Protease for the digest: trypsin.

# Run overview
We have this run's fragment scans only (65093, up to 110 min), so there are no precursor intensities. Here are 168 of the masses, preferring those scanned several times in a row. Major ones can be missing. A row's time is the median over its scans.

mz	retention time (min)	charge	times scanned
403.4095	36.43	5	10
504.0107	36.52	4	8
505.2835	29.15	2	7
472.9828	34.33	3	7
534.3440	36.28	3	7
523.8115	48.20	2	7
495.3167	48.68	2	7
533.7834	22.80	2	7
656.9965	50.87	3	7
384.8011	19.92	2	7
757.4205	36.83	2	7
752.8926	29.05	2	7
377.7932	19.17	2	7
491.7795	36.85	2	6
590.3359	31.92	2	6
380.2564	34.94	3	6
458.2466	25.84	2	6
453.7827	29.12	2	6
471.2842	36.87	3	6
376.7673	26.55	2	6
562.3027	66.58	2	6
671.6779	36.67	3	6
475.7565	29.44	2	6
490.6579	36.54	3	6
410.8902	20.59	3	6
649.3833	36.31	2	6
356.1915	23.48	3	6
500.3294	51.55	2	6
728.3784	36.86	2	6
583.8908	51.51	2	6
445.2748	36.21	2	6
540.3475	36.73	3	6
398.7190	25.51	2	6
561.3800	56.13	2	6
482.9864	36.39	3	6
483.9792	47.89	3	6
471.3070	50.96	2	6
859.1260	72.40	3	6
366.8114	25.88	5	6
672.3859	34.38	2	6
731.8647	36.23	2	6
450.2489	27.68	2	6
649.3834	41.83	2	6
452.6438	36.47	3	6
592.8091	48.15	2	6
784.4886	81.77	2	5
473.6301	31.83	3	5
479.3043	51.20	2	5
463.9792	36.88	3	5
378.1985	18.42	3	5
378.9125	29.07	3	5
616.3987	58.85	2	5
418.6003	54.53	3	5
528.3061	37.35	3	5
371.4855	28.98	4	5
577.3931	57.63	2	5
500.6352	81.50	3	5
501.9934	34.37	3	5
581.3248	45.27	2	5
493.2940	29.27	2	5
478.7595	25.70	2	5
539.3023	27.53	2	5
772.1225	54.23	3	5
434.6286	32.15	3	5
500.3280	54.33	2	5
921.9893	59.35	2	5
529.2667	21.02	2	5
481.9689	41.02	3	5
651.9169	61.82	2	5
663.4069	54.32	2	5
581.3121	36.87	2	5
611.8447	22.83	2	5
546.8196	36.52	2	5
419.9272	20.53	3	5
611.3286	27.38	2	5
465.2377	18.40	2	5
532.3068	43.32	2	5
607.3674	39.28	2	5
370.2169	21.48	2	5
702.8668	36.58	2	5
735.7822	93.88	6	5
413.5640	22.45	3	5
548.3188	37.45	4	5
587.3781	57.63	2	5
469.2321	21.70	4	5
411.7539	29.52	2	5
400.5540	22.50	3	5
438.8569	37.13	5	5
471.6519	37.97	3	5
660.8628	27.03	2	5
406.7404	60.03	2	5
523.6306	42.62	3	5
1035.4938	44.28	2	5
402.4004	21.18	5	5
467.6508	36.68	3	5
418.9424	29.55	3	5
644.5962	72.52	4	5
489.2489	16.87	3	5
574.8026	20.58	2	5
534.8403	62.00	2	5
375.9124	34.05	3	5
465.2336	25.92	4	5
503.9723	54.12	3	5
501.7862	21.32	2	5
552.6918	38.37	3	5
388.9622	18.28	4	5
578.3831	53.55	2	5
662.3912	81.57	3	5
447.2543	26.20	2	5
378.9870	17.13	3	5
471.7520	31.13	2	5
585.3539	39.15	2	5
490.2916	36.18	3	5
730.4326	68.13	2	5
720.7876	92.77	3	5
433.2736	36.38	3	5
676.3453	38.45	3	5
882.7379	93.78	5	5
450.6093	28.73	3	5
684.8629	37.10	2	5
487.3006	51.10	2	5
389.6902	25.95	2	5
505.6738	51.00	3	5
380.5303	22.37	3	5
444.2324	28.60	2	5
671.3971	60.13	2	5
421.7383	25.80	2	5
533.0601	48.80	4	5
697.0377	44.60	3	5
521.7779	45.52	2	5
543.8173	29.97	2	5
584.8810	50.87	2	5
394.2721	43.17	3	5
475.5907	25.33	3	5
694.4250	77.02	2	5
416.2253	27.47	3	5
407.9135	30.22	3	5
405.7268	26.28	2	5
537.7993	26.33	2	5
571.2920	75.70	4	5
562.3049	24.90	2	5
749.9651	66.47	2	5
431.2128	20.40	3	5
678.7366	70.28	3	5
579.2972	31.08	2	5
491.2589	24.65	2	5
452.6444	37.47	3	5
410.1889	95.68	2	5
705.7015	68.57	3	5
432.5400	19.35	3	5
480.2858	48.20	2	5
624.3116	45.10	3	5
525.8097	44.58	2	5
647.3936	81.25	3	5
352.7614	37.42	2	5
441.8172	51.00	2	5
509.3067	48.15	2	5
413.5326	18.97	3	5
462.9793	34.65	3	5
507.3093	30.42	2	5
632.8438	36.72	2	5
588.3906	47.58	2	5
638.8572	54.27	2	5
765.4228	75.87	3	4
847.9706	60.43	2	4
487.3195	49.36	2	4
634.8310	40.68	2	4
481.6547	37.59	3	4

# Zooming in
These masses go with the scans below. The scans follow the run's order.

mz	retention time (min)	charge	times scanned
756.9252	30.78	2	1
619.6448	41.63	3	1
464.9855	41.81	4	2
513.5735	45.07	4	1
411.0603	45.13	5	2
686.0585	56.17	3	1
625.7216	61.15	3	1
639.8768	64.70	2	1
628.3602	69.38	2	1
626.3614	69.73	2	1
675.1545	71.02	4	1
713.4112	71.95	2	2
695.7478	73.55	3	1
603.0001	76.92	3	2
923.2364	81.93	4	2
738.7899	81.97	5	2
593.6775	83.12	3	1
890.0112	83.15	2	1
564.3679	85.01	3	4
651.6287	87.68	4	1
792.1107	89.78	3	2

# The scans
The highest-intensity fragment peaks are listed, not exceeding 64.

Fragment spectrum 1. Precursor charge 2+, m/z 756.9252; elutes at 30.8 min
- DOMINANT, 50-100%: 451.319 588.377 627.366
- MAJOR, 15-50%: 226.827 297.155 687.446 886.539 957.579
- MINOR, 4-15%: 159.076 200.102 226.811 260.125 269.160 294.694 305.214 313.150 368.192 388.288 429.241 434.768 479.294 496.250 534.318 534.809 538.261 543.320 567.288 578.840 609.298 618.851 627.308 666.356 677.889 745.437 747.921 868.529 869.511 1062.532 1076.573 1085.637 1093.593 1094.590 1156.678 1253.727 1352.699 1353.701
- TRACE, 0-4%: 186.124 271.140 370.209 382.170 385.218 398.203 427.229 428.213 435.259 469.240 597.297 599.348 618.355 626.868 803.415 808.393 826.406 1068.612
Likeliest peptide: SATPAQAQAVHK[+304.2071]
Assignment confidence: 0.99
Also possible: -
Peaks accounted for: 451.319 y1, 588.377 y2, 687.446 y3, 886.539 y5, 957.579 y6, 479.294 y6^2, 1085.637 y7, 543.320 y7^2, 1156.678 y8, 578.840 y8^2, 1253.727 y9, 627.366 y9^2, 677.889 y10^2, 159.076 b2, 260.125 b3, 428.213 b5, 627.308 b7, 826.406 b9, 1062.532 b11, 869.511 y5-NH3, 1068.612 y7-NH3, 534.809 y7-NH3^2, 618.851 y9-NH3^2, 538.261 b6-H2O, 609.298 b7-H2O, 808.393 b9-H2O, 747.921 precursor-H2O^2, 200.102 int(AQ), 271.140 int(AQA), 297.155 int(PAQ), 368.192 int(PAQA), 370.209 int(AQAV), 398.203 int(TPAQ), 496.250 int(PAQAQ), 567.288 int(PAQAQA), 305.214 intact tag

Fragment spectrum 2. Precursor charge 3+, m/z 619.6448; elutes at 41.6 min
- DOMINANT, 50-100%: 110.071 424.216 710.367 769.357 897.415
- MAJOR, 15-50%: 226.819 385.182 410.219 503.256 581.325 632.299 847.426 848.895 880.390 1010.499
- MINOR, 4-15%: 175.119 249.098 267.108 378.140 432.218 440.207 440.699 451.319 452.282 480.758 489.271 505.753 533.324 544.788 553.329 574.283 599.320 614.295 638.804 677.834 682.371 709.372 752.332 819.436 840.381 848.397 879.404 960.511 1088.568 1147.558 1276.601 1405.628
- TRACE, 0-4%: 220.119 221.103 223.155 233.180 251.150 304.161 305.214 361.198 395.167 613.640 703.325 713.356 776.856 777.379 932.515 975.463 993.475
Likeliest peptide: [+304.2071]-FEEHLQHEAQER
Assignment confidence: 0.99
Also possible: -
Peaks accounted for: 175.119 y1, 304.161 y2, 432.218 y3, 503.256 y4, 632.299 y5, 769.357 y6, 385.182 y6^2, 897.415 y7, 1010.499 y8, 505.753 y8^2, 1147.558 y9, 574.283 y9^2, 1276.601 y10, 638.804 y10^2, 703.325 y11^2, 452.282 b1, 581.325 b2, 710.367 b3, 847.426 b4, 424.216 b4^2, 960.511 b5, 480.758 b5^2, 1088.568 b6, 544.788 b6^2, 677.834 b8^2, 713.356 b9^2, 777.379 b10^2, 752.332 y6-NH3, 879.404 y7-H2O, 880.390 y7-NH3, 440.207 y7-H2O^2, 440.699 y7-NH3^2, 993.475 y8-NH3, 553.329 a2, 682.371 a3, 819.436 a4, 932.515 a5, 613.640 precursor-H2O^3, 223.155 int(HL-CO), 249.098 int(EH-H2O), 251.150 int(HL), 267.108 int(EH), 395.167 int(QHE), 110.071 imm(H), 305.214 intact tag

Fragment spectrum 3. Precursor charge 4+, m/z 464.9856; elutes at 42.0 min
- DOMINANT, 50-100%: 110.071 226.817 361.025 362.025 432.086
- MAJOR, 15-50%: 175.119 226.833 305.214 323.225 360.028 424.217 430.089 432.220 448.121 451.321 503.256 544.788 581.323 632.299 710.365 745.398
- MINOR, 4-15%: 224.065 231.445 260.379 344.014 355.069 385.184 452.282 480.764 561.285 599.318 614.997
The same neutral mass as scan 2, at another charge and at about the same time. Recurring here: that scan's b4^2, b5^2, b6^2, y1, y3, y4, y5 and y6^2.
Likeliest peptide: [+304.2071]-FEEHLQHEAQER
Assignment confidence: 0.99
Also possible: -
Peaks accounted for: 175.119 y1, 432.220 y3, 503.256 y4, 632.299 y5, 385.184 y6^2, 452.282 b1, 581.323 b2, 710.365 b3, 424.217 b4^2, 480.764 b5^2, 544.788 b6^2, 110.071 imm(H), 305.214 intact tag

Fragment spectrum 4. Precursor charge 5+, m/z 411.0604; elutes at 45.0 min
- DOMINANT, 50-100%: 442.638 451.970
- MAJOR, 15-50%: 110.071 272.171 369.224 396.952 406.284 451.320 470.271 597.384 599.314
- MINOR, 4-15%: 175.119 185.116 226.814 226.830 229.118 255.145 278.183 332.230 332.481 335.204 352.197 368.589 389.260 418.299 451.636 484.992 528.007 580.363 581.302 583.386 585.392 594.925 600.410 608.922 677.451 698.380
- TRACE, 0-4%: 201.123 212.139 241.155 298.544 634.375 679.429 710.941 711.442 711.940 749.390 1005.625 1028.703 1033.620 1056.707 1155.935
Likeliest peptide: [+304.2071]-K[+304.2071]RPLLHVETPPR
Assignment confidence: 0.99
Also possible: -
Peaks accounted for: 175.119 y1, 272.171 y2, 369.224 y3, 185.116 y3^2, 470.271 y4, 599.314 y5, 698.380 y6, 298.544 b2^3, 368.589 b4^3, 608.922 b5^2, 406.284 b5^3, 677.451 b6^2, 451.970 b6^3, 484.992 b7^3, 528.007 b8^3, 255.145 y2-NH3, 352.197 y3-NH3, 581.302 y5-H2O, 600.410 b5-NH3^2, 201.123 int(VE-CO), 229.118 int(VE), 110.071 imm(H)

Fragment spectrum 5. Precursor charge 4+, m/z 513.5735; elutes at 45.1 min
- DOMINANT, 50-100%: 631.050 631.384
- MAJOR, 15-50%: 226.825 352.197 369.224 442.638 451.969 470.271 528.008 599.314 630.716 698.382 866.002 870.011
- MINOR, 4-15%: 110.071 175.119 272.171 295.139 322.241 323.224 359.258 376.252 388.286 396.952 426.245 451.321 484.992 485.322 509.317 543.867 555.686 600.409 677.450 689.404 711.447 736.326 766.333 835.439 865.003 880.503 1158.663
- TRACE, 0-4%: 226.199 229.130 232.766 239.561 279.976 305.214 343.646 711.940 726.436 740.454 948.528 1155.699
The same neutral mass as scan 4, in a different charge state and at about the same time. The peaks in common include scan 4's b7^3, b8^3, y1, y2, y3, y4, y5 and y6.
Likeliest peptide: [+304.2071]-K[+304.2071]RPLLHVETPPR
Assignment confidence: 0.99
Also possible: -
Peaks accounted for: 175.119 y1, 272.171 y2, 369.224 y3, 470.271 y4, 599.314 y5, 698.382 y6, 835.439 y7, 948.528 y8, 1158.663 y10, 677.450 b6^2, 451.969 b6^3, 484.992 b7^3, 528.008 b8^3, 352.197 y3-NH3, 543.867 b4-NH3^2, 600.409 b5-NH3^2, 509.317 precursor-NH3^4, 110.071 imm(H), 305.214 intact tag

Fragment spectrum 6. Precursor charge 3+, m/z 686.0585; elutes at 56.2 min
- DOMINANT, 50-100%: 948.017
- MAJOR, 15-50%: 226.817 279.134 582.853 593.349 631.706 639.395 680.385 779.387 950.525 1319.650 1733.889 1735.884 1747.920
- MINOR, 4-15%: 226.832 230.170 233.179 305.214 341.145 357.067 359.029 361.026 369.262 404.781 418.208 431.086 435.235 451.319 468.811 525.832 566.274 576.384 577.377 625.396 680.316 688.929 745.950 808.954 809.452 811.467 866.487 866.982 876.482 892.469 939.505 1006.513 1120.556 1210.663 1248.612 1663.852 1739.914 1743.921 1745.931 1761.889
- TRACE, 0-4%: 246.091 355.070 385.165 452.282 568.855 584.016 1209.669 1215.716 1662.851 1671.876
Likeliest peptide: [+304.2071]-K[+304.2071]AQNNIVNMRPY
Assignment confidence: 0.99
Also possible: -
Peaks accounted for: 279.134 y2, 435.235 y3, 566.274 y4, 680.316 y5, 779.387 y6, 892.469 y7, 1006.513 y8, 1120.556 y9, 1248.612 y10, 1319.650 y11, 369.262 b1^2, 404.781 b2^2, 468.811 b3^2, 525.832 b4^2, 582.853 b5^2, 639.395 b6^2, 688.929 b7^2, 745.950 b8^2, 811.467 b9^2, 418.208 y3-NH3, 680.385 precursor-NH3^3, 305.214 intact tag

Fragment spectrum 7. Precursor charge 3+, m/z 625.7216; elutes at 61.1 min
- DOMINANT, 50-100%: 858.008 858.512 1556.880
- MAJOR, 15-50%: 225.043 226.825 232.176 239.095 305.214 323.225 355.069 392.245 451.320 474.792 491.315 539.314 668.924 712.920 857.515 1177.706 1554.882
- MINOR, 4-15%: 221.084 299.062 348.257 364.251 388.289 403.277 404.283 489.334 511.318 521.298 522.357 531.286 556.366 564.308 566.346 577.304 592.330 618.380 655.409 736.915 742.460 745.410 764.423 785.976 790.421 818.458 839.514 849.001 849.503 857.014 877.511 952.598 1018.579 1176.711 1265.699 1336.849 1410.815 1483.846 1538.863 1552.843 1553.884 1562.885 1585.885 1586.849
Likeliest peptide: [+304.2071]-SFPQLK[+304.2071]DK[+304.2071]
Assignment confidence: 0.99
Also possible: -
Peaks accounted for: 451.320 y1, 566.346 y2, 556.366 y4^2, 1336.849 y6, 668.924 y6^2, 742.460 y7^2, 392.245 b1, 539.314 b2, 764.423 b4, 877.511 b5, 655.409 b6^2, 712.920 b7^2, 491.315 y3-NH3^2, 521.298 b2-H2O, 364.251 a1, 511.318 a2, 305.214 intact tag

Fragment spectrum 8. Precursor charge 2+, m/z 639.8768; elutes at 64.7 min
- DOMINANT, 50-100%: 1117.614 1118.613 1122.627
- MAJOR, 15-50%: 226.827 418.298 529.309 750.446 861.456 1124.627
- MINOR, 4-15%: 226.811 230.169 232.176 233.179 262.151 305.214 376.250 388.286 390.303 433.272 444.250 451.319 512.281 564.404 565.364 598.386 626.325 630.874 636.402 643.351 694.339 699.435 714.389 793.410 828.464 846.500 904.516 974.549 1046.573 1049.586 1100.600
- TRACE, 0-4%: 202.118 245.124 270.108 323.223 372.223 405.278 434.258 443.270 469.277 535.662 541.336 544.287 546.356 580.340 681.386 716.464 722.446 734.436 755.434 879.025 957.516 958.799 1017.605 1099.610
Likeliest peptide: [+304.2071]-LFANPGISR
Assignment confidence: 0.99
Also possible: -
Peaks accounted for: 262.151 y2, 529.309 y5, 643.351 y6, 714.389 y7, 861.456 y8, 418.298 b1, 565.364 b2, 636.402 b3, 750.446 b4, 904.516 b6, 1017.605 b7, 245.124 y2-NH3, 512.281 y5-NH3, 626.325 y6-NH3, 390.303 a1, 722.446 a4, 630.874 precursor-H2O^2, 305.214 intact tag

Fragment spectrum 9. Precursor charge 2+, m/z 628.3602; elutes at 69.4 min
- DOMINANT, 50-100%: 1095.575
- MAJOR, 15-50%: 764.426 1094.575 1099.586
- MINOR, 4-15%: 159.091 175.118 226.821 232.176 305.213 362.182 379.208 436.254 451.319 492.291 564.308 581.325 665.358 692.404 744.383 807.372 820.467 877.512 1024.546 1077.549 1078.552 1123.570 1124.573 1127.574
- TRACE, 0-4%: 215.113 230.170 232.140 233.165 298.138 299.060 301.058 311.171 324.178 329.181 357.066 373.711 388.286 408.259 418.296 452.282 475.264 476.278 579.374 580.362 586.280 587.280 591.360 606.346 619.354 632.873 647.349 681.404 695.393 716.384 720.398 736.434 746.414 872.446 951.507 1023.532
Likeliest peptide: [+304.2071]-MQTVIFGR
Assignment confidence: 0.99
Also possible: -
Peaks accounted for: 175.118 y1, 232.140 y2, 379.208 y3, 492.291 y4, 591.360 y5, 692.404 y6, 820.467 y7, 436.254 b1, 564.308 b2, 665.358 b3, 764.426 b4, 877.512 b5, 215.113 y2-NH3, 362.182 y3-NH3, 475.264 y4-NH3, 647.349 b3-H2O, 746.414 b4-H2O, 408.259 a1, 736.434 a4, 619.354 precursor-H2O^2, 311.171 int(QTV-H2O), 329.181 int(QTV), 305.213 intact tag

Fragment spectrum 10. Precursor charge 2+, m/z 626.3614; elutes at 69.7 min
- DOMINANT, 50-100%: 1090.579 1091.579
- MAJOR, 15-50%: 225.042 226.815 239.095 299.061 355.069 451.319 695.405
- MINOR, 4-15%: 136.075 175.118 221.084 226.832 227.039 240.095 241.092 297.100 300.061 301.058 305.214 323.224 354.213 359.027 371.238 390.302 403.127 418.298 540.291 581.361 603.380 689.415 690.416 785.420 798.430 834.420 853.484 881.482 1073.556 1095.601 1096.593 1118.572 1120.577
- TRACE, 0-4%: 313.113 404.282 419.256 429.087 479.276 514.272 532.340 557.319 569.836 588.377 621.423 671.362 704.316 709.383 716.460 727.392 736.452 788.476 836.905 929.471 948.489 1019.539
Likeliest peptide: [+304.2071]-IYNWPVR
Assignment confidence: 0.99
Also possible: -
Peaks accounted for: 175.118 y1, 371.238 y3, 557.319 y4, 671.362 y5, 834.420 y6, 418.298 b1, 581.361 b2, 695.405 b3, 881.482 b4, 354.213 y3-NH3, 540.291 y4-NH3, 390.302 a1, 853.484 a4, 136.075 imm(Y), 305.214 intact tag
Another precursor seems to contribute: [+304.2071]-SSFTAMYTAVTTHR [z=3] - 479.276 b2, 514.272 y4, 727.392 b4, 785.420 y7, 798.430 b5, 929.471 b6, 948.489 y8

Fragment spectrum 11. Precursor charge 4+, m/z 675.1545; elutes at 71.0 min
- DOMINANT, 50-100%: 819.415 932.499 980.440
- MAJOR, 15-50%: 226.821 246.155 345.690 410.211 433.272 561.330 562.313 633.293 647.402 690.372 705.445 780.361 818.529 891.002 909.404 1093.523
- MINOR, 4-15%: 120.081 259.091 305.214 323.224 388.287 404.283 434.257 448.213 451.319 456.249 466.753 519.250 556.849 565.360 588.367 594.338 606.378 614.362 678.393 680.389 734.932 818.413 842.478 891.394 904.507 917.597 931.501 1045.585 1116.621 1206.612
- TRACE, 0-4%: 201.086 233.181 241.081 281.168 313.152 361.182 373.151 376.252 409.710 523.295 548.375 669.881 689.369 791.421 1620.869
Likeliest peptide: [+304.2071]-VTTVLVPSQLQDK[+304.2071]N[+0.9840]NK[+304.2071]
Assignment confidence: 0.95
Also possible: -
Peaks accounted for: 451.319 y1, 565.360 y2, 680.389 y3, 556.849 y4^2, 614.362 y5^2, 678.393 y6^2, 734.932 y7^2, 842.478 y9^2, 891.002 y10^2, 594.338 y10^3, 404.283 b1, 606.378 b3, 705.445 b4, 818.529 b5, 917.597 b6, 669.881 y6-NH3^2, 588.367 b3-H2O, 305.214 intact tag

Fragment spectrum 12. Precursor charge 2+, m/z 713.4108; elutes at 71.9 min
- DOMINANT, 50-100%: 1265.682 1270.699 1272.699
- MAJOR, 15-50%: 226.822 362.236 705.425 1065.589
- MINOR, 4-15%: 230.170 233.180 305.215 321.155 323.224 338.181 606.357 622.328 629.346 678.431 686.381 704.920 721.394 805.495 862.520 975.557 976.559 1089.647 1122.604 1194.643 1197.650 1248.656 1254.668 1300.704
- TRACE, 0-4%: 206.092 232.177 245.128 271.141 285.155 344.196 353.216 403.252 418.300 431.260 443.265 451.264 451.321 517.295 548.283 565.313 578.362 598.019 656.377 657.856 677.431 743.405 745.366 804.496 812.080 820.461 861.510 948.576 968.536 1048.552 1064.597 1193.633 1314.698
Likeliest peptide: [+304.2071]-GPFVVGNIYR
Assignment confidence: 0.99
Also possible: -
Peaks accounted for: 338.181 y2, 451.264 y3, 565.313 y4, 622.328 y5, 721.394 y6, 820.461 y7, 1064.597 y9, 362.236 b1, 606.357 b3, 705.425 b4, 804.496 b5, 861.510 b6, 975.557 b7, 321.155 y2-NH3, 548.283 y4-NH3, 578.362 a3, 677.431 a4, 305.215 intact tag

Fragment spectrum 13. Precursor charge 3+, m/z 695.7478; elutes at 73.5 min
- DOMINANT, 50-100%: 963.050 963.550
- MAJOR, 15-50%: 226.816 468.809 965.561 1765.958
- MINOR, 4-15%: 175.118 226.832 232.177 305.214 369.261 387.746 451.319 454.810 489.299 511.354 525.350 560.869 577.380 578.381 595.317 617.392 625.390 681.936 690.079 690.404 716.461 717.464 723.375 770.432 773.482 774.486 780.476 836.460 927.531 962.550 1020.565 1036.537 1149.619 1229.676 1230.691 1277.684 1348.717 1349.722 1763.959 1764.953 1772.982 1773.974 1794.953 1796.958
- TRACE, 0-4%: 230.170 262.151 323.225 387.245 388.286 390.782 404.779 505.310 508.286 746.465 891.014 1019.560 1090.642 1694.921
Likeliest peptide: [+304.2071]-K[+304.2071]AQIAELQSFVSR
Assignment confidence: 0.99
Also possible: -
Peaks accounted for: 175.118 y1, 262.151 y2, 508.286 y4, 595.317 y5, 723.375 y6, 836.460 y7, 1036.537 y9, 1149.619 y10, 1277.684 y11, 1348.717 y12, 369.261 b1^2, 404.779 b2^2, 468.809 b3^2, 525.350 b4^2, 560.869 b5^2, 625.390 b6^2, 681.936 b7^2, 780.476 b9-H2O^2, 305.214 intact tag, 1349.722 y12+i

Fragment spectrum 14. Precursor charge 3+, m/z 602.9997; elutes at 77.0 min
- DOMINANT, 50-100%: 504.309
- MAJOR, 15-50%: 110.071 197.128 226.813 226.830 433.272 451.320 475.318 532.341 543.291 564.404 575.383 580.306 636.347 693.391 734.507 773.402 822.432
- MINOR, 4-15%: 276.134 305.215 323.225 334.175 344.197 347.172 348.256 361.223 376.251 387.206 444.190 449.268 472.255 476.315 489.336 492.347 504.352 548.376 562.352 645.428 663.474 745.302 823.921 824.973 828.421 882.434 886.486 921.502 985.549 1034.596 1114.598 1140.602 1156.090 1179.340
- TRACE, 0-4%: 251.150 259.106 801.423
Likeliest peptide: [+304.2071]-GSMIEVLHSNFIR
Assignment confidence: 0.99
Also possible: -
Peaks accounted for: 636.347 y5, 773.402 y6, 387.206 y6^2, 886.486 y7, 985.549 y8, 1114.598 y9, 449.268 b2, 580.306 b3, 693.391 b4, 822.432 b5, 921.502 b6, 1034.596 b7, 110.071 imm(H), 305.215 intact tag

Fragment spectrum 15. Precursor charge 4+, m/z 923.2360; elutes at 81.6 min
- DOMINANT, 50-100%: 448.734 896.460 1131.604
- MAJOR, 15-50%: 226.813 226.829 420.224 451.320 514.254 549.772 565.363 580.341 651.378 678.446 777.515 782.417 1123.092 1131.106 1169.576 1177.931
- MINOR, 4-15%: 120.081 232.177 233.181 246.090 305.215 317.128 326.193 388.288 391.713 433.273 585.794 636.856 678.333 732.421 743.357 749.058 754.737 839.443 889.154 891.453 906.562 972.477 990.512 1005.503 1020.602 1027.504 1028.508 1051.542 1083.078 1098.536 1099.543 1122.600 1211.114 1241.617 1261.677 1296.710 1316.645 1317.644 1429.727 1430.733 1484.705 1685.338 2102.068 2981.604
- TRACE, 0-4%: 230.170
Likeliest peptide: [+304.2071]-GAFAMGGMAAFIPSK[+304.2071]DEEHNNQ[+0.9840]VLNK[+304.2071]
Assignment confidence: 0.90
Also possible: [+304.2071]-GAFAMGGMAAFIPSK[+304.2071]DEEHNN[+0.9840]QVLNK[+304.2071], 0.10
The doubt is over which residue is modified.
Peaks accounted for (best match): 451.320 y1, 565.363 y2, 678.446 y3, 777.515 y4, 906.562 y5, 1020.602 y6, 1131.106 y14^2, 1296.710 y17^2, 433.273 b2, 580.341 b3, 651.378 b4, 782.417 b5, 839.443 b6, 896.460 b7, 1027.504 b8, 1098.536 b9, 1169.576 b10, 1316.645 b11, 1429.727 b12, 1122.600 y14-NH3^2, 246.090 int(MGG), 317.128 int(AMGG), 732.421 int(PSK[+304.2071]D), 990.512 int(PSK[+304.2071]DEE), 120.081 imm(F), 305.215 intact tag, 1028.508 b8+i, 1099.543 b9+i, 1123.092 y14-NH3^2+i, 1131.604 y14^2+i, 1317.644 b11+i, 1430.733 b12+i

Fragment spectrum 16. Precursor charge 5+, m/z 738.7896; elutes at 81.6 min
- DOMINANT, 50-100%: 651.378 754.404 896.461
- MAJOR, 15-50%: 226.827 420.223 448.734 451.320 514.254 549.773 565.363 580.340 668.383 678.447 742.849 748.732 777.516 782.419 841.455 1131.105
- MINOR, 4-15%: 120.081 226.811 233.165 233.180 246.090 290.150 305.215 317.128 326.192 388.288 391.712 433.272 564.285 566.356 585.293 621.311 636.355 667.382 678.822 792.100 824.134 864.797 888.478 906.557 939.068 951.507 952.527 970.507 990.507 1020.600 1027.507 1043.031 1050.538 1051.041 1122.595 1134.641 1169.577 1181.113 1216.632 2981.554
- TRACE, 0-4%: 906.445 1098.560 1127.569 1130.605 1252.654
The same neutral mass as scan 15, at another charge and at about the same time. Shared peaks include scan 15's b10, y1, y2, y3, y4, y5, y6 and y14^2.
Likeliest peptide: [+304.2071]-GAFAMGGMAAFIPSK[+304.2071]DEEHNNQ[+0.9840]VLNK[+304.2071]
Assignment confidence: 0.95
Also possible: -
Peaks accounted for: 451.320 y1, 565.363 y2, 678.447 y3, 777.516 y4, 906.557 y5, 1020.600 y6, 1134.641 y7, 636.355 y8^2, 1131.105 y14^2, 754.404 y14^3, 792.100 y15^3, 864.797 y17^3, 888.478 y18^3, 433.272 b2, 580.340 b3, 651.378 b4, 782.419 b5, 896.461 b7, 1027.507 b8, 1169.577 b10, 1122.595 y14-NH3^2, 246.090 int(MGG), 290.150 int(AFA), 317.128 int(AMGG), 990.507 int(PSK[+304.2071]DEE), 120.081 imm(F), 305.215 intact tag

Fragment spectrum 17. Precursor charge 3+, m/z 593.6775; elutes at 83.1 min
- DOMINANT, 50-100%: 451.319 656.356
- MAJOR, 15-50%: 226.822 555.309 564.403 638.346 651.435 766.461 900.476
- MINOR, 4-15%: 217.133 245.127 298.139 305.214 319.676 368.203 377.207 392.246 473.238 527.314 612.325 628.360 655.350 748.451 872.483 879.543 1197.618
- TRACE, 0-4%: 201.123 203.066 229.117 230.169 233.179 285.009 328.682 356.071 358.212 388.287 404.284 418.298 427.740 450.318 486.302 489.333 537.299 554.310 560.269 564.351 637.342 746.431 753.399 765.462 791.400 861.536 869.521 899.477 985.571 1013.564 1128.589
Likeliest peptide: [+304.2071]-SYTPFLDSLK[+304.2071]
Assignment confidence: 0.99
Also possible: -
Peaks accounted for: 451.319 y1, 564.403 y2, 651.435 y3, 766.461 y4, 879.543 y5, 392.246 b1, 555.309 b2, 656.356 b3, 900.476 b5, 1013.564 b6, 1128.589 b7, 748.451 y4-H2O, 861.536 y5-H2O, 537.299 b2-H2O, 638.346 b3-H2O, 1197.618 b8-H2O, 527.314 a2, 628.360 a3, 872.483 a5, 985.571 a6, 201.123 int(SL), 203.066 int(DS), 217.133 int(PF-CO), 229.117 int(LD), 245.127 int(PF), 358.212 int(PFL), 473.238 int(PFLD), 560.269 int(PFLDS), 305.214 intact tag

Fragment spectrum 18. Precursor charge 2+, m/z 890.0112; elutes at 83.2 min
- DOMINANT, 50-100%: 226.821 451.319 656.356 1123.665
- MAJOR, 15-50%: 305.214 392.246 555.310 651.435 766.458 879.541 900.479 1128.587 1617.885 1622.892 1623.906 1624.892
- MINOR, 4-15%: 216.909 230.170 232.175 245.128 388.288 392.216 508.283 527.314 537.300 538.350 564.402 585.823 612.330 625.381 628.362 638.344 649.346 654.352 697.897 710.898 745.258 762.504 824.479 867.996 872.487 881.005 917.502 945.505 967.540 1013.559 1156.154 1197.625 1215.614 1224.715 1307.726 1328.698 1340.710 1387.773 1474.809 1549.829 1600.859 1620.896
Same neutral mass as scan 17, at another charge and at about the same time. The peaks in common include scan 17's b5, b6, b7, y1, y2, y3, y4 and y5.
Likeliest peptide: [+304.2071]-SYTPFLDSLK[+304.2071]
Assignment confidence: 0.99
Also possible: -
Peaks accounted for: 451.319 y1, 564.402 y2, 651.435 y3, 766.458 y4, 879.541 y5, 1123.665 y7, 1224.715 y8, 1387.773 y9, 392.246 b1, 555.310 b2, 656.356 b3, 900.479 b5, 1013.559 b6, 1128.587 b7, 1215.614 b8, 1328.698 b9, 537.300 b2-H2O, 638.344 b3-H2O, 527.314 a2, 628.362 a3, 872.487 a5, 881.005 precursor-H2O^2, 245.128 int(PF), 305.214 intact tag

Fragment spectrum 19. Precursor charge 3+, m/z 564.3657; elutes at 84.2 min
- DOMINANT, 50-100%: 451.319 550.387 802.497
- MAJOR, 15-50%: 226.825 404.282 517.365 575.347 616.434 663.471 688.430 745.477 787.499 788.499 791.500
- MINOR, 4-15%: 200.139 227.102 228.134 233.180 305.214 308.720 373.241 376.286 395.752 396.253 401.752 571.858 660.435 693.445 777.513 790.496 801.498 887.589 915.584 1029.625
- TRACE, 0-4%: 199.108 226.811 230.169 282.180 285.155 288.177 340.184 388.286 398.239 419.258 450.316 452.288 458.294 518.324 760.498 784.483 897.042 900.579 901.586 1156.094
Likeliest peptide: [+304.2071]-NVGLVLPELK[+304.2071] selected as M+1
Assignment confidence: 0.99
Also possible: -
Peaks accounted for: 451.319 y1, 693.445 y3, 790.496 y4, 395.752 y4^2, 419.258 b1, 518.324 b2, 575.347 b3, 688.430 b4, 787.499 b5, 900.579 b6, 660.435 a4, 340.184 int(LPE), 305.214 intact tag, 396.253 y4^2+i, 788.499 b5+i, 791.500 y4+i, 901.586 b6+i

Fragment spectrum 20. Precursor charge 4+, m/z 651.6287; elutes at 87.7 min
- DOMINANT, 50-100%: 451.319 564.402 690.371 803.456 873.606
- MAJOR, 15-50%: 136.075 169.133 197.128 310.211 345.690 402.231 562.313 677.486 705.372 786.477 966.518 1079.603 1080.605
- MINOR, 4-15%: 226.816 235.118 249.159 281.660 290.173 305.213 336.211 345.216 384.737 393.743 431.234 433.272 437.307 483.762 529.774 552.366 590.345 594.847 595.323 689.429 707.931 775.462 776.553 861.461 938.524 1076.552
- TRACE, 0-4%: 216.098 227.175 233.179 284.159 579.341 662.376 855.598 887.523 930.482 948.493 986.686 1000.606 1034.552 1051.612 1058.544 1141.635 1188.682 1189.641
Likeliest peptide: [+304.2071]-DGLDVGSQLLLSTLTPHTK[+304.2071]
Assignment confidence: 0.99
Also possible: -
Peaks accounted for: 451.319 y1, 552.366 y2, 689.429 y3, 345.216 y3^2, 786.477 y4, 393.743 y4^2, 887.523 y5, 1000.606 y6, 1188.682 y8, 594.847 y8^2, 707.931 y10^2, 590.345 b3, 705.372 b4, 861.461 b6, 948.493 b7, 1076.552 b8, 1189.641 b9, 336.211 y3-H2O^2, 384.737 y4-H2O^2, 930.482 b7-H2O, 1058.544 b8-H2O, 305.213 intact tag
Another precursor seems to contribute: [+304.2071]-GAEQIYIPVLIK[+304.2071] [z=3] - 433.272 b2, 562.313 b3, 564.402 y2, 677.486 y3, 690.371 b4, 776.553 y4, 803.456 b5, 873.606 y5, 966.518 b6, 986.686 y6, 1079.603 b7

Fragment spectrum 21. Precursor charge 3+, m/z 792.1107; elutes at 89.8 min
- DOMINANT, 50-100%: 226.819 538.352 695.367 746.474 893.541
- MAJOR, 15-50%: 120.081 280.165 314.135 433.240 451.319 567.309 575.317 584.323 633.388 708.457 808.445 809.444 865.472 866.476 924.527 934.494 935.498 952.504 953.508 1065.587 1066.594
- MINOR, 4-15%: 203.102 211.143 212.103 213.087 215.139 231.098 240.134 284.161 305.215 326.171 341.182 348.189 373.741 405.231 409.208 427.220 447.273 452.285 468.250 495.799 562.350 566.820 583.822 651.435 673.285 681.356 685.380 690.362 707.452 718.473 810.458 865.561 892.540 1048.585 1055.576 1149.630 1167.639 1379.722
Likeliest peptide: [+304.2071]-GSLALFPLSEMDTGISK[+304.2071]
Assignment confidence: 0.99
Also possible: -
Peaks accounted for: 451.319 y1, 538.352 y2, 651.435 y3, 708.457 y4, 924.527 y6, 1055.576 y7, 562.350 b3, 633.388 b4, 746.474 b5, 893.541 b6, 718.473 a5, 427.220 int(PLSE), 673.285 int(PLSEMD), 120.081 imm(F), 305.215 intact tag

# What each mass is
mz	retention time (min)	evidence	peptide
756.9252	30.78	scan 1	SATPAQAQAVHK[+304.2071]
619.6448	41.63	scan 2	[+304.2071]-FEEHLQHEAQER
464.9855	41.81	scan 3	[+304.2071]-FEEHLQHEAQER
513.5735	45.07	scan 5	[+304.2071]-K[+304.2071]RPLLHVETPPR
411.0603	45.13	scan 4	[+304.2071]-K[+304.2071]RPLLHVETPPR
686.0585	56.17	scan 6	[+304.2071]-K[+304.2071]AQNNIVNMRPY
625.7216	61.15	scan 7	[+304.2071]-SFPQLK[+304.2071]DK[+304.2071]
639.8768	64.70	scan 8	[+304.2071]-LFANPGISR
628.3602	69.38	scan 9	[+304.2071]-MQTVIFGR
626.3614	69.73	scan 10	[+304.2071]-IYNWPVR
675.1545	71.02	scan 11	[+304.2071]-VTTVLVPSQLQDK[+304.2071]N[+0.9840]NK[+304.2071]
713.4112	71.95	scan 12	[+304.2071]-GPFVVGNIYR
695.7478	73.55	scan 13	[+304.2071]-K[+304.2071]AQIAELQSFVSR
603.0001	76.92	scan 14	[+304.2071]-GSMIEVLHSNFIR
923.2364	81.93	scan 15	[+304.2071]-GAFAMGGMAAFIPSK[+304.2071]DEEHNNQ[+0.9840]VLNK[+304.2071] (site uncertain)
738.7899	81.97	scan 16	[+304.2071]-GAFAMGGMAAFIPSK[+304.2071]DEEHNNQ[+0.9840]VLNK[+304.2071]
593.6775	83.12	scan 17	[+304.2071]-SYTPFLDSLK[+304.2071]
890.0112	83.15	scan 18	[+304.2071]-SYTPFLDSLK[+304.2071]
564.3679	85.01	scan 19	[+304.2071]-NVGLVLPELK[+304.2071] selected as M+1
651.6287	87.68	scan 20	[+304.2071]-DGLDVGSQLLLSTLTPHTK[+304.2071]
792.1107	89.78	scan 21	[+304.2071]-GSLALFPLSEMDTGISK[+304.2071]